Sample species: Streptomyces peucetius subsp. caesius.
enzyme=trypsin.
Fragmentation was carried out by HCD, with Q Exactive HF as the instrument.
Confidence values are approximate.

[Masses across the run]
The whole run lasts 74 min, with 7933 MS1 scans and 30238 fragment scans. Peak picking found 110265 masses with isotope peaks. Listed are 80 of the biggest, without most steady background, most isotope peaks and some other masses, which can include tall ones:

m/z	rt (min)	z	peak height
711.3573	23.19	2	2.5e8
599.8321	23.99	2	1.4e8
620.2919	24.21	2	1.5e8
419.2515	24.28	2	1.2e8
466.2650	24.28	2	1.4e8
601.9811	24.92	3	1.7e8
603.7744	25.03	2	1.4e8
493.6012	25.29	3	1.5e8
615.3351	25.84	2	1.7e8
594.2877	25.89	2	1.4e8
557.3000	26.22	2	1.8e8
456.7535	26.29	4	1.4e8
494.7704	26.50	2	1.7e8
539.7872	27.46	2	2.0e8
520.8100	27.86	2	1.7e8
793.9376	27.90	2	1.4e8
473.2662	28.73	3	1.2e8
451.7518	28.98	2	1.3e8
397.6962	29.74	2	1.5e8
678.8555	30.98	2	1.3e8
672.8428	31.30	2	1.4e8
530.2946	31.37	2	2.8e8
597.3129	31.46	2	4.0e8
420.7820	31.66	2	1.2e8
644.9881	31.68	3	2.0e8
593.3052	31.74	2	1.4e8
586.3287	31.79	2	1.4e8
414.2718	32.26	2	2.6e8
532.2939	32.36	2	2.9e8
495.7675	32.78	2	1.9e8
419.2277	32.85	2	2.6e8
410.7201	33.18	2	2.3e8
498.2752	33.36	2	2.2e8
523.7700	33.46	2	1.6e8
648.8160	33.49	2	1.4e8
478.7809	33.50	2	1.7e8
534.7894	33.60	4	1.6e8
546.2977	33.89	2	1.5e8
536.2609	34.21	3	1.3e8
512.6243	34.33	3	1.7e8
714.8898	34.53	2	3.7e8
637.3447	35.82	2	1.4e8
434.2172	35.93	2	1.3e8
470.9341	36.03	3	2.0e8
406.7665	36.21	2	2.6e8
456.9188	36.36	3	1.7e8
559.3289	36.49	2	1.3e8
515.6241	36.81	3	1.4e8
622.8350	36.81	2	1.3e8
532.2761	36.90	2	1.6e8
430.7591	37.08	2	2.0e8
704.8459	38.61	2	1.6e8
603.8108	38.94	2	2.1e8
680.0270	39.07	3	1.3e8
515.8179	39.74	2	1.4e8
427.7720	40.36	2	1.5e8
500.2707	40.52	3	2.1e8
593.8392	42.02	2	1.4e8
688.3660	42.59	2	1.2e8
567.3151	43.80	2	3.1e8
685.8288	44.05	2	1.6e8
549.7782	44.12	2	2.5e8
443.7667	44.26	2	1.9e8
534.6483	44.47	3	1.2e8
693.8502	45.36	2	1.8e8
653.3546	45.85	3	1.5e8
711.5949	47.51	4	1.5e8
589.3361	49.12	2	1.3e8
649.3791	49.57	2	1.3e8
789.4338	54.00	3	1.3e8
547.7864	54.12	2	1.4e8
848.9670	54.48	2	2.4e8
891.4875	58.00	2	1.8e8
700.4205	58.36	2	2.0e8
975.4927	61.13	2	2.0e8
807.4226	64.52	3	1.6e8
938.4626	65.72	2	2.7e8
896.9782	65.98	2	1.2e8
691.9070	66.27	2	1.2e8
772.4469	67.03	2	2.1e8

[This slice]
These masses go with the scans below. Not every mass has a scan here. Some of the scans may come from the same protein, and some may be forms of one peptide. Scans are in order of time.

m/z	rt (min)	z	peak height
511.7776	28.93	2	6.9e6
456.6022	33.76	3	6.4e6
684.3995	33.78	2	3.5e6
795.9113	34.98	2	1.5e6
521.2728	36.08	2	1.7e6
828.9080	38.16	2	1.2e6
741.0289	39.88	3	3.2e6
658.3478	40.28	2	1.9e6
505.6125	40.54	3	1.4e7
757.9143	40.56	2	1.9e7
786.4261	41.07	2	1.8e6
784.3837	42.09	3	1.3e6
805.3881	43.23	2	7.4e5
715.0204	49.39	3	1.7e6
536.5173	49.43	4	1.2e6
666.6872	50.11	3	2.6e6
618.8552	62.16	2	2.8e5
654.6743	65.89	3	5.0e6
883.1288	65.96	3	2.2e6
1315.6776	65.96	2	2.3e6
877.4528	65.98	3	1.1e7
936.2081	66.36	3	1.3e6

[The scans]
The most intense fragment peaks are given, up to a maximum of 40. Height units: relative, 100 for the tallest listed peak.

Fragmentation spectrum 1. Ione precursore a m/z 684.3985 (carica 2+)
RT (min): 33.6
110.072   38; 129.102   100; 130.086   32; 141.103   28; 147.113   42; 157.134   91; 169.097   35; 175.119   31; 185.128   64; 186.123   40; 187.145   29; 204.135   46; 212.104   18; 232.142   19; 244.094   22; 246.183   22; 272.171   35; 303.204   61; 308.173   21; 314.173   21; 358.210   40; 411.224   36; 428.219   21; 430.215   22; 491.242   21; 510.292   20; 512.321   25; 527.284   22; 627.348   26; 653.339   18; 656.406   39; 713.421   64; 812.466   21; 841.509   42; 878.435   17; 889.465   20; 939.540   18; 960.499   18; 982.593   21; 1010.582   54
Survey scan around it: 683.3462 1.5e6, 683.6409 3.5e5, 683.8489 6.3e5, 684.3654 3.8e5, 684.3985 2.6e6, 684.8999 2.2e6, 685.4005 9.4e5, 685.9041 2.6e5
Rank 1: LQRPTLVMAPNK
P(correct): 90%
Identified fragments:
m/z 129.102: y1-H2O
m/z 130.086: y1-NH3
m/z 147.113: y1
m/z 358.210: y3
m/z 939.540: b8
m/z 982.593: a9
m/z 1010.582: b9

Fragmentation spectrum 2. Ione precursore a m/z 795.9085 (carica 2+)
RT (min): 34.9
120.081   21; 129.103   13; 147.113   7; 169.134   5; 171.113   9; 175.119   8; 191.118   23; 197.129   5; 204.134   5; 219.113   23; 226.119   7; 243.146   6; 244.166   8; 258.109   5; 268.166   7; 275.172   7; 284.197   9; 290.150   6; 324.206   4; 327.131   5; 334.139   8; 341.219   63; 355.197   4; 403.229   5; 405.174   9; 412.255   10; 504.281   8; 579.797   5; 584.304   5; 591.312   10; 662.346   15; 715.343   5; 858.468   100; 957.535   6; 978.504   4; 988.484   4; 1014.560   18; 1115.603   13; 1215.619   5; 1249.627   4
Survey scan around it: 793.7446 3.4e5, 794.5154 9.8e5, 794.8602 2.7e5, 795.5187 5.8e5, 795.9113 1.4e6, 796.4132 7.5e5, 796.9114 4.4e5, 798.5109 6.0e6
Rank 1: AFADATGVPVASTQAGK
P(correct): 99%
Identified fragments:
m/z 120.081: immonium F
m/z 129.103: y1-H2O
m/z 147.113: y1
m/z 169.134: int. VP-CO
m/z 171.113: int. VA
m/z 191.118: a2
m/z 197.129: int. VP
m/z 204.134: y2
m/z 219.113: b2
m/z 258.109: int. ADA
m/z 268.166: int. PVA
m/z 275.172: y3
m/z 290.150: b3
m/z 334.139: int. FAD
m/z 355.197: int. TGVP
m/z 403.229: y4
m/z 405.174: b4
m/z 504.281: y5
m/z 584.304: int. PVASTQ
m/z 591.312: y6
m/z 662.346: y7
m/z 715.343: b8-H2O
m/z 858.468: y9
m/z 957.535: y10
m/z 1014.560: y11
m/z 1115.603: y12

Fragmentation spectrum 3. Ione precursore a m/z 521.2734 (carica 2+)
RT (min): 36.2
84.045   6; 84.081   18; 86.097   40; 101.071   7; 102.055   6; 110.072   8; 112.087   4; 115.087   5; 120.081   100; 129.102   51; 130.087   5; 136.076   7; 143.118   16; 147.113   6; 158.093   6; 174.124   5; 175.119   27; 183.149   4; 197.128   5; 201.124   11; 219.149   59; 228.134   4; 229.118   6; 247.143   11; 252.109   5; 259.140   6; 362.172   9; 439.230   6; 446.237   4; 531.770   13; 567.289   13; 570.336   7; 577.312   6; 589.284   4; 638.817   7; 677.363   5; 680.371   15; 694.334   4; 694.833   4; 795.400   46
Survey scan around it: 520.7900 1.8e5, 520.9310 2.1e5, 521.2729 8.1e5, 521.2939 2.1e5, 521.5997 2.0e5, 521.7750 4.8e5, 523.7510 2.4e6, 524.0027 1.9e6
Rank 1: FVDIQYTR
P(correct): 99%
Identified fragments:
m/z 84.045: immonium Q-NH3
m/z 86.097: immonium L/I
m/z 101.071: immonium Q
m/z 112.087: immonium R-NH3
m/z 120.081: immonium F
m/z 136.076: immonium Y
m/z 158.093: y1-NH3
m/z 175.119: y1
m/z 201.124: int. DI-CO
m/z 219.149: a2
m/z 229.118: int. DI
m/z 247.143: b2
m/z 259.140: y2-NH3
m/z 362.172: b3
m/z 439.230: y3
m/z 567.289: y4
m/z 680.371: y5
m/z 795.400: y6

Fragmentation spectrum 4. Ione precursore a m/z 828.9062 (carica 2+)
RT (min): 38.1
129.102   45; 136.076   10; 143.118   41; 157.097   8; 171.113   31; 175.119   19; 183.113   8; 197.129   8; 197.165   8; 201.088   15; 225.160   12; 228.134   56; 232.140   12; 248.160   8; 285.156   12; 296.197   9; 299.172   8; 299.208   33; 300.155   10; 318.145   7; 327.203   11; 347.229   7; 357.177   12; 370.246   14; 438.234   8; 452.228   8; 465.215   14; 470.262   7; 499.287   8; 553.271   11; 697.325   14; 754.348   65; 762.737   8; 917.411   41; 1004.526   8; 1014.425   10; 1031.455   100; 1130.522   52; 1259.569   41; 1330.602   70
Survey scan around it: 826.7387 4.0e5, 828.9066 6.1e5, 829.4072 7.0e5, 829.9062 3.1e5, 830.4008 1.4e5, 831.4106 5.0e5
Rank 1: GIGVAEVNYGGSTGYGR
P(correct): 99%
Identified fragments:
m/z 129.102: int. GV-CO
m/z 136.076: immonium Y
m/z 143.118: a2
m/z 157.097: int. GV
m/z 171.113: b2
m/z 175.119: y1
m/z 201.088: int. AE
m/z 228.134: b3
m/z 232.140: y2
m/z 299.208: a4
m/z 300.155: int. VAE
m/z 327.203: b4
m/z 357.177: int. GVAE
m/z 452.228: y4
m/z 553.271: y5
m/z 697.325: y7
m/z 754.348: y8
m/z 917.411: y9
m/z 1014.425: y10-NH3
m/z 1031.455: y10
m/z 1130.522: y11
m/z 1259.569: y12
m/z 1330.602: y13

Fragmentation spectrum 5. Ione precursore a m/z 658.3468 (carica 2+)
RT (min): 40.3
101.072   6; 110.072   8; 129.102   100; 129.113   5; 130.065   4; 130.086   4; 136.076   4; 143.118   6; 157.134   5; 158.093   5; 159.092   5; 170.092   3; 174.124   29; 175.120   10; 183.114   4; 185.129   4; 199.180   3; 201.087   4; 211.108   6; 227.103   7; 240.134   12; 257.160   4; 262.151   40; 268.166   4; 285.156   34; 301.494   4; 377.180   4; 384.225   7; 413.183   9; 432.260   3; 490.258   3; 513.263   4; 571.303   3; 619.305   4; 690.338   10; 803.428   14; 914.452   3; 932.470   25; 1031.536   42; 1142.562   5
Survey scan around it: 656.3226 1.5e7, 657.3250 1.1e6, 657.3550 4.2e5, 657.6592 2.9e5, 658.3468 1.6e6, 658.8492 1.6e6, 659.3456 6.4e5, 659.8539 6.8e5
Rank 1: (cam)-VQVEIAEIDSR
P(correct): 75%
Identified fragments:
m/z 101.072: immonium Q
m/z 129.102: a1
m/z 129.113: immonium R
m/z 157.134: int. IA-CO
m/z 158.093: y1-NH3
m/z 175.120: y1
m/z 185.129: int. IA
m/z 201.087: int. AE
m/z 257.160: a2
m/z 262.151: y2
m/z 285.156: b2
m/z 377.180: y3
m/z 384.225: b3
m/z 490.258: y4
m/z 513.263: b4
m/z 571.303: y10-H2O^2
m/z 619.305: y5
m/z 690.338: y6
m/z 803.428: y7
m/z 914.452: y8-H2O
m/z 932.470: y8
m/z 1031.536: y9
m/z 1142.562: y10-NH3

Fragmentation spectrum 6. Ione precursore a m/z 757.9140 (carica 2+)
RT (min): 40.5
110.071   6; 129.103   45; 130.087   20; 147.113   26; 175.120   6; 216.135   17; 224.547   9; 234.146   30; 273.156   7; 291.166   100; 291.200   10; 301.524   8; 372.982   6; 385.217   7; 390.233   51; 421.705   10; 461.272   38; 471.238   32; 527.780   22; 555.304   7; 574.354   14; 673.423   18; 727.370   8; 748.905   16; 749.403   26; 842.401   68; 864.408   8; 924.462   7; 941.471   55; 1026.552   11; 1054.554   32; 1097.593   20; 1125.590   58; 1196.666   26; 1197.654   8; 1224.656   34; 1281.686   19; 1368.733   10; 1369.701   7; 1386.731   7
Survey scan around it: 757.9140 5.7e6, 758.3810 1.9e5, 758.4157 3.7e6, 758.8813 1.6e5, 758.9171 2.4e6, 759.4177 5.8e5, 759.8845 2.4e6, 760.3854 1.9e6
Rank 1: RVENVEDVLAVGSK
P(correct): 99%
Identified fragments:
m/z 129.103: y1-H2O
m/z 130.087: y1-NH3
m/z 147.113: y1
m/z 216.135: y2-H2O
m/z 234.146: y2
m/z 273.156: y3-H2O
m/z 291.166: y3
m/z 385.217: b3
m/z 390.233: y4
m/z 421.705: b7^2
m/z 461.272: y5
m/z 471.238: b8^2
m/z 527.780: b9^2
m/z 574.354: y6
m/z 673.423: y7
m/z 727.370: b6
m/z 748.905: precursor-H2O^2
m/z 749.403: precursor-NH3^2
m/z 842.401: b7
m/z 941.471: b8
m/z 1026.552: a9
m/z 1054.554: b9
m/z 1097.593: a10
m/z 1125.590: b10
m/z 1196.666: a11
m/z 1224.656: b11
m/z 1281.686: b12

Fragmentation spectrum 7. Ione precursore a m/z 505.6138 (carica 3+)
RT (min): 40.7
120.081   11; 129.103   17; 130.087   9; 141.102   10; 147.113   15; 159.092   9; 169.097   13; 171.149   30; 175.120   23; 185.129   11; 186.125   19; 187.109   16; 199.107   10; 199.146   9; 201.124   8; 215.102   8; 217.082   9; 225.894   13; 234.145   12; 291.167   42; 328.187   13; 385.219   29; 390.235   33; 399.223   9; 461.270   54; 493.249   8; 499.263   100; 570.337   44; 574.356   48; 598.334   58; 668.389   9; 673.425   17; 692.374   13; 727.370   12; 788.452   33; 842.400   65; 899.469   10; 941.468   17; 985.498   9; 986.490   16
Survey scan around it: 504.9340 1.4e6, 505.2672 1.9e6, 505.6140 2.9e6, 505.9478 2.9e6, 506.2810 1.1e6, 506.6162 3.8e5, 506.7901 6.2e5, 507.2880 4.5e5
Same neutral mass as scan 6, at another charge and at about the same time. The peaks in common include scan 6's b8, y1, y2, y3, y4, y5, y6 and y7.
Rank 1: RVENVEDVLAVGSK
P(correct): 99%
Identified fragments:
m/z 129.103: y1-H2O
m/z 130.087: y1-NH3
m/z 147.113: y1
m/z 185.129: int. LA
m/z 187.109: y4-NH3^2
m/z 215.102: int. DV
m/z 234.145: y2
m/z 291.167: y3
m/z 328.187: int. DVL
m/z 385.219: b3
m/z 390.235: y4
m/z 399.223: int. DVLA
m/z 461.270: y5
m/z 499.263: b4
m/z 570.337: a5
m/z 574.356: y6
m/z 598.334: b5
m/z 673.425: y7
m/z 727.370: b6
m/z 788.452: y8
m/z 842.400: b7
m/z 941.468: b8

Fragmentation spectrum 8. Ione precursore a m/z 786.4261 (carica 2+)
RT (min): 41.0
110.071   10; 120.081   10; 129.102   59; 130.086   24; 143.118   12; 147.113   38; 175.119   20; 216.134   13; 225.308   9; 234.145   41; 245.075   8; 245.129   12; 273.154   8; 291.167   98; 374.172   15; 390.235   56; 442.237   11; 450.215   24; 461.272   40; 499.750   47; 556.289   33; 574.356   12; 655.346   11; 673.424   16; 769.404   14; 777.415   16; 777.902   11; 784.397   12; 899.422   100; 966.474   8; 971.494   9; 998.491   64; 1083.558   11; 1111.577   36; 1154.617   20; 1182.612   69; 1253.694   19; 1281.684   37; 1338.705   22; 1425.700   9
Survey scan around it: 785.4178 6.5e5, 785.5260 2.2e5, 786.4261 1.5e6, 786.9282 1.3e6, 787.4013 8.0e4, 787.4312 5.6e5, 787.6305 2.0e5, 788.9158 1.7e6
Relative to scan 7, this peptide measures about 57.02 Da heavier. The peaks in common include scan 7's y1, y2, y3, y4, y5, y6 and y7. Shifted by that mass: scan 7's b3 to 442.237, b4 to 556.289, b5 to 655.346, b6 to 784.397, b7 to 899.422.
Rank 1: (cam)-RVENVEDVLAVGSK
P(correct): 55%
Alternative assignments: RVE(cam)NVEDVLAVGSK, 10%
Identified fragments, assuming the first:
m/z 129.102: y1-H2O
m/z 130.086: y1-NH3
m/z 147.113: y1
m/z 216.134: y2-H2O
m/z 234.145: y2
m/z 245.075: int. ED
m/z 273.154: y3-H2O
m/z 291.167: y3
m/z 390.235: y4
m/z 442.237: b3
m/z 450.215: b7^2
m/z 461.272: y5
m/z 499.750: b8^2
m/z 556.289: b4
m/z 574.356: y6
m/z 655.346: b5
m/z 673.424: y7
m/z 777.415: precursor-H2O^2
m/z 784.397: b6
m/z 899.422: b7
m/z 998.491: b8
m/z 1111.577: b9
m/z 1154.617: a10
m/z 1182.612: b10
m/z 1253.694: a11
m/z 1281.684: b11
m/z 1338.705: b12

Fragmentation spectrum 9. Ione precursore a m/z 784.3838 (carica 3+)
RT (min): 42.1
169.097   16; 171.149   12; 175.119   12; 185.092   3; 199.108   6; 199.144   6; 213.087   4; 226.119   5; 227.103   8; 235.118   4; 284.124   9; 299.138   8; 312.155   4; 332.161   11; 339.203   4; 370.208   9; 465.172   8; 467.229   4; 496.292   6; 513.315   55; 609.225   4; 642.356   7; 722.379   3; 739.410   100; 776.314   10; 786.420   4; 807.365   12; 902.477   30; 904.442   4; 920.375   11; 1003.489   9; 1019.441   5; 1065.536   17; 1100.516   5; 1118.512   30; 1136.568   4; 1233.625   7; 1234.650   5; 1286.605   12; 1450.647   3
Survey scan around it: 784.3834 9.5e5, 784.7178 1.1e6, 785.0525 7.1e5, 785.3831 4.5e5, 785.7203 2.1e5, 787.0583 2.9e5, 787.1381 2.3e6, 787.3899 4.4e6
Rank 1: VVGSPHDDPVDPAYYPEPQIR
P(correct): 99%
Identified fragments:
m/z 169.097: int. PA
m/z 171.149: a2
m/z 175.119: y1
m/z 185.092: int. SP
m/z 199.108: int. PE-CO
m/z 199.144: b2
m/z 213.087: int. DP
m/z 226.119: int. PQ
m/z 227.103: int. PE
m/z 235.118: int. PH
m/z 284.124: int. DPA
m/z 312.155: int. DPV
m/z 332.161: int. PAY
m/z 339.203: int. PQI
m/z 370.208: y6^2
m/z 465.172: int. PHDD
m/z 496.292: y4-NH3
m/z 513.315: y4
m/z 642.356: y5
m/z 722.379: y6-NH3
m/z 739.410: y6
m/z 807.365: b8
m/z 902.477: y7
m/z 1003.489: b10
m/z 1065.536: y8
m/z 1118.512: b11
m/z 1136.568: y9
m/z 1233.625: y10
m/z 1286.605: b13

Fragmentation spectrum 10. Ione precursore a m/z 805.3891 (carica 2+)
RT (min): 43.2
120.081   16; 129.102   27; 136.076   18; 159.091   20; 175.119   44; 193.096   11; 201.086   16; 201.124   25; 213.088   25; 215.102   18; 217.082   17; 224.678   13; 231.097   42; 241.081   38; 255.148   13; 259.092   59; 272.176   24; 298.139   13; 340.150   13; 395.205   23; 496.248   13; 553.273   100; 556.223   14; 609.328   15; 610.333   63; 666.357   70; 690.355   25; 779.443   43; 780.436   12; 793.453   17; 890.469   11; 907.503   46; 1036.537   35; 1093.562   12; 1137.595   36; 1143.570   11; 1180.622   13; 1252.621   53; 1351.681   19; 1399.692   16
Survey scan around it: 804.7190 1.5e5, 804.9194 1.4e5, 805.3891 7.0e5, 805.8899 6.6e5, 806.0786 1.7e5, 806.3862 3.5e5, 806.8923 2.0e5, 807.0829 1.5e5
Rank 1: EEVDTEQLLGTGYR
P(correct): 99%
Identified fragments:
m/z 136.076: immonium Y
m/z 175.119: y1
m/z 215.102: int. VD
m/z 217.082: int. DT
m/z 231.097: a2
m/z 241.081: b2-H2O
m/z 259.092: b2
m/z 340.150: b3-H2O
m/z 395.205: y3
m/z 496.248: y4
m/z 553.273: y5
m/z 556.223: b5-H2O
m/z 666.357: y6
m/z 779.443: y7
m/z 890.469: y8-NH3
m/z 907.503: y8
m/z 1036.537: y9
m/z 1137.595: y10
m/z 1252.621: y11
m/z 1351.681: y12

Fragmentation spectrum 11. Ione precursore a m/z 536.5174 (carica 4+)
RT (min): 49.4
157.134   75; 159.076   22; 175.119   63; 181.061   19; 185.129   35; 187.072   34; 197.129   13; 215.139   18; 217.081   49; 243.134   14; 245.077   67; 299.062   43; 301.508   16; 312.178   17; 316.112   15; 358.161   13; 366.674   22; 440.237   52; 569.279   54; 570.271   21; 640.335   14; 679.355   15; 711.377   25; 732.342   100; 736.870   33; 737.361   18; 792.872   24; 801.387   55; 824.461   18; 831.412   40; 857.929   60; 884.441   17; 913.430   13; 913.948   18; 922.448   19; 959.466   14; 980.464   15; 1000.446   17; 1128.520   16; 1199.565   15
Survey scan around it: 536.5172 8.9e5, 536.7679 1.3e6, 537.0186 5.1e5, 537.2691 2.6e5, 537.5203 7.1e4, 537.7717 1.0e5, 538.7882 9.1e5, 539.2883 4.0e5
Rank 1: LADELEDRIEQVYEQHR
P(correct): 99%
Identified fragments:
m/z 157.134: a2
m/z 159.076: int. AD-CO
m/z 175.119: y1
m/z 185.129: b2
m/z 187.072: int. AD
m/z 215.139: int. EL-CO
m/z 217.081: int. DE-CO
m/z 243.134: int. EL
m/z 245.077: int. DE
m/z 312.178: y2
m/z 316.112: int. ADE
m/z 358.161: y5-NH3^2
m/z 366.674: y5^2
m/z 440.237: y3
m/z 569.279: y4
m/z 679.355: y10^2
m/z 732.342: y5
m/z 736.870: y11^2
m/z 792.872: y12-NH3^2
m/z 801.387: y12^2
m/z 831.412: y6
m/z 857.929: y13^2
m/z 922.448: y14^2
m/z 959.466: y7

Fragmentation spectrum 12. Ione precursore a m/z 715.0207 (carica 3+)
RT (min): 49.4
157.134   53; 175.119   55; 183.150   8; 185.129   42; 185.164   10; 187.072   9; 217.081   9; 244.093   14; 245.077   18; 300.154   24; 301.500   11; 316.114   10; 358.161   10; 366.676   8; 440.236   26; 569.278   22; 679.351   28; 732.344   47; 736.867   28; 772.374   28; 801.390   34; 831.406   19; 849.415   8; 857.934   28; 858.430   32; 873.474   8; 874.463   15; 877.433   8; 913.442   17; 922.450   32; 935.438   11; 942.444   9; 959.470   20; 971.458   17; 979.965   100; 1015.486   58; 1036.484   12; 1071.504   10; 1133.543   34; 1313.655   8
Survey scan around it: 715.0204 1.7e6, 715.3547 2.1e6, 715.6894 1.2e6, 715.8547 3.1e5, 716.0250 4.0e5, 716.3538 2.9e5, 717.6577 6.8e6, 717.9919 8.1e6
Same neutral mass as scan 11, at another charge and at about the same time. Shared peaks include scan 11's y5^2, y6, y7, y10^2, y11^2, y12^2, y13^2 and y14^2.
Rank 1: LADELEDRIEQVYEQHR
P(correct): 99%
Identified fragments:
m/z 157.134: a2
m/z 175.119: y1
m/z 185.129: b2
m/z 187.072: int. AD
m/z 217.081: int. DE-CO
m/z 245.077: int. DE
m/z 300.154: b3
m/z 316.114: int. ADE
m/z 358.161: y5-NH3^2
m/z 366.676: y5^2
m/z 440.236: y3
m/z 569.278: y4
m/z 679.351: y10^2
m/z 732.344: y5
m/z 736.867: y11^2
m/z 801.390: y12^2
m/z 831.406: y6
m/z 849.415: y13-NH3^2
m/z 857.934: y13^2
m/z 858.430: y13^2 M+1
m/z 913.442: y14-H2O^2
m/z 922.450: y14^2
m/z 942.444: b8
m/z 959.470: y7
m/z 971.458: y15-NH3^2
m/z 979.965: y15^2
m/z 1015.486: y16^2

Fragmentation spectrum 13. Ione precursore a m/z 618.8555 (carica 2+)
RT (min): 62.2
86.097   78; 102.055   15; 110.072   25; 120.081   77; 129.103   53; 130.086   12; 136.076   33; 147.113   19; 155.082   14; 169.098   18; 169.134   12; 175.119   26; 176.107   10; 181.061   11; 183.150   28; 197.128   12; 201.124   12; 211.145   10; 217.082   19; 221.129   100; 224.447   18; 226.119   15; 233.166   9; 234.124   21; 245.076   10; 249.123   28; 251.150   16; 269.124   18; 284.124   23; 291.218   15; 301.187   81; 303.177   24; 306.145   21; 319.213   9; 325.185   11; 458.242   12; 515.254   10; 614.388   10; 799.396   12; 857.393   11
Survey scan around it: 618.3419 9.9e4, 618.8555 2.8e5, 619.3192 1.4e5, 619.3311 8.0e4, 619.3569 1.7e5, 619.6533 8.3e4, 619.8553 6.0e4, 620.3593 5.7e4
Rank 1: TFGAFVSLLPGK
P(correct): 60%
Identified fragments:
m/z 86.097: immonium L/I
m/z 120.081: immonium F
m/z 129.103: y1-H2O
m/z 130.086: y1-NH3
m/z 147.113: y1
m/z 155.082: int. PG
m/z 183.150: int. LP-CO
m/z 201.124: int. SL
m/z 211.145: int. LP
m/z 221.129: a2
m/z 249.123: b2
m/z 301.187: y3
m/z 306.145: b3
m/z 614.388: y6

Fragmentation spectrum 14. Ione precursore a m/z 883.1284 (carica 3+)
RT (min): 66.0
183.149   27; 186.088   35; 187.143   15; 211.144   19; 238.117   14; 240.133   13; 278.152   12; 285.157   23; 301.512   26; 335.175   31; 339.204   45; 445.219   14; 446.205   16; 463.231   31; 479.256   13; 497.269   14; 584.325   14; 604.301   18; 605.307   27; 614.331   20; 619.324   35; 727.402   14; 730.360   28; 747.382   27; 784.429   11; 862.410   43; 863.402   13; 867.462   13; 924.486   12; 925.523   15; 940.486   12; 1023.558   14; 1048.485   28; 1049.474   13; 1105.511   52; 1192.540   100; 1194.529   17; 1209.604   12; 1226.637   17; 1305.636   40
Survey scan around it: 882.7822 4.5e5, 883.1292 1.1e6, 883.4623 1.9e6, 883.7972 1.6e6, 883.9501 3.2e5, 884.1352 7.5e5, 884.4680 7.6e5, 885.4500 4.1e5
Rank 1: unassigned

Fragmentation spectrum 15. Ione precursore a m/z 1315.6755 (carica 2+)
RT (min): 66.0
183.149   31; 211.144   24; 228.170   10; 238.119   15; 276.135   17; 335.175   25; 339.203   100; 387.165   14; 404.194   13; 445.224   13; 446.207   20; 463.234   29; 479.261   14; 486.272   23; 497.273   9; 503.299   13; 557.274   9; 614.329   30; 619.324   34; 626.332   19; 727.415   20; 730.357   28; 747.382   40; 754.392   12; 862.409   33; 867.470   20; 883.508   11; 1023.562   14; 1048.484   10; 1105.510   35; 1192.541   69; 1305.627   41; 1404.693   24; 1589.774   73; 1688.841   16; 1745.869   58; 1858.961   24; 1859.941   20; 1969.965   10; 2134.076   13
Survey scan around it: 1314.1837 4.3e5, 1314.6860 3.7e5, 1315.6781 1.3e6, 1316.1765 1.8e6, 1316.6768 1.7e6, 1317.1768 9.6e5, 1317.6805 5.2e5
Rank 1: GTPLQFQLGVGQVISGWDQGVQGMK
P(correct): 99%
Identified fragments:
m/z 183.149: int. PL-CO
m/z 211.144: int. PL
m/z 238.119: b3-H2O
m/z 276.135: int. QF
m/z 335.175: y3
m/z 339.203: int. PLQ
m/z 404.194: int. QFQ
m/z 445.224: y4-H2O
m/z 446.207: y4-NH3
m/z 463.234: y4
m/z 479.261: b5-H2O
m/z 486.272: int. PLQF
m/z 497.273: b5
m/z 614.329: int. PLQFQ
m/z 619.324: y6
m/z 626.332: b6-H2O
m/z 727.415: int. PLQFQL
m/z 730.357: y7-NH3
m/z 747.382: y7
m/z 754.392: b7-H2O
m/z 862.409: y8
m/z 867.470: b8-H2O
m/z 1023.562: b10-H2O
m/z 1048.484: y9
m/z 1105.510: y10
m/z 1192.541: y11
m/z 1305.627: y12
m/z 1404.693: y13
m/z 1589.774: y15
m/z 1688.841: y16
m/z 1745.869: y17
m/z 1858.961: y18
m/z 1969.965: y19-NH3
m/z 2134.076: y20

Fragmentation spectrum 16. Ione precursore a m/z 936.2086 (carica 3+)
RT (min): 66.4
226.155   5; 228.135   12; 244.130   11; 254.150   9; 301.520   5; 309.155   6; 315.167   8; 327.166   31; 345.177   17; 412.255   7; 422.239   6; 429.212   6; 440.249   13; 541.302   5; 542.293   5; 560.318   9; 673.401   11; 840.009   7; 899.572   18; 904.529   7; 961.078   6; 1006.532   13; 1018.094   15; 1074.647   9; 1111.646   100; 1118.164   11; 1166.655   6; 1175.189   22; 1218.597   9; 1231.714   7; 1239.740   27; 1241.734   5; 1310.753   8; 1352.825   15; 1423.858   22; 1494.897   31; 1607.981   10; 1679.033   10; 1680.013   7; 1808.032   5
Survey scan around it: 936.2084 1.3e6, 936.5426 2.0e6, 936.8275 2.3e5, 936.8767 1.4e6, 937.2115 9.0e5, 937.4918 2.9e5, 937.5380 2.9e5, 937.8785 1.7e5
Rank 1: SVGTINSLNLEAIAALKPDLILGSQLR
P(correct): 99%
Identified fragments:
m/z 226.155: int. KP
m/z 228.135: int. IN
m/z 244.130: b3
m/z 315.167: int. INS
m/z 327.166: b4-H2O
m/z 345.177: b4
m/z 429.212: int. NSLN
m/z 440.249: b5-H2O
m/z 560.318: y5
m/z 673.401: y6
m/z 840.009: y16^2
m/z 899.572: y8
m/z 904.529: y17^2
m/z 961.078: y18^2
m/z 1018.094: y19^2
m/z 1074.647: y20^2
m/z 1111.646: y10
m/z 1118.164: y21^2
m/z 1166.655: y22-NH3^2
m/z 1175.189: y22^2
m/z 1231.714: y23^2
m/z 1239.740: y11
m/z 1310.753: y25^2
m/z 1352.825: y12
m/z 1423.858: y13
m/z 1494.897: y14
m/z 1607.981: y15
m/z 1679.033: y16
m/z 1808.032: y17

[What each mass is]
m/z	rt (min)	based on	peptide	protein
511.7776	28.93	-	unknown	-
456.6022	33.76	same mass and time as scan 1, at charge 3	LQRPTLVMAPNK	uvrB
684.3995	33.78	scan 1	LQRPTLVMAPNK	uvrB
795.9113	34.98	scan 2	AFADATGVPVASTQAGK	-
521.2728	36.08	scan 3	FVDIQYTR	uvrB
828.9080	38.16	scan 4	GIGVAEVNYGGSTGYGR	Prolyl oligopeptidase family serine peptidase (A0ABY6IEQ6)
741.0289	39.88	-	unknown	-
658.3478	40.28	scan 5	(cam)-VQVEIAEIDSR (uncertain)	pnp, if the peptide is right
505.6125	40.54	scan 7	RVENVEDVLAVGSK	pnp
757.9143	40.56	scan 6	RVENVEDVLAVGSK	pnp
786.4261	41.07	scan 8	(cam)-RVENVEDVLAVGSK (uncertain)	pnp, if the peptide is right
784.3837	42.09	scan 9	VVGSPHDDPVDPAYYPEPQIR	Prolyl oligopeptidase family serine peptidase (A0ABY6IEQ6)
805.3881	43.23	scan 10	EEVDTEQLLGTGYR	uvrB
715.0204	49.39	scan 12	LADELEDRIEQVYEQHR	glmM
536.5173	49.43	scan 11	LADELEDRIEQVYEQHR	glmM
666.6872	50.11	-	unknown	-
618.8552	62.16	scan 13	TFGAFVSLLPGK (uncertain)	pnp, if the peptide is right
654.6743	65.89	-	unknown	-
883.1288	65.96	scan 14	unknown	-
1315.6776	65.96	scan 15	GTPLQFQLGVGQVISGWDQGVQGMK	-
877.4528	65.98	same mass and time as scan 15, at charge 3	GTPLQFQLGVGQVISGWDQGVQGMK	-
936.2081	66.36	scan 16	SVGTINSLNLEAIAALKPDLILGSQLR	-

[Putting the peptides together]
- Scans 1, 3 and 10: 3 peptides of UvrABC system protein B (uvrB, A0ABY6I3G2). These scans cover residues 65-76, 185-192 and 610-623 of its 706 residues.
- Scans 4 and 9: 2 peptides of Prolyl oligopeptidase family serine peptidase (OGH68_31225, A0ABY6IEQ6). These scans cover residues 377-397 and 456-472 of its 665 residues.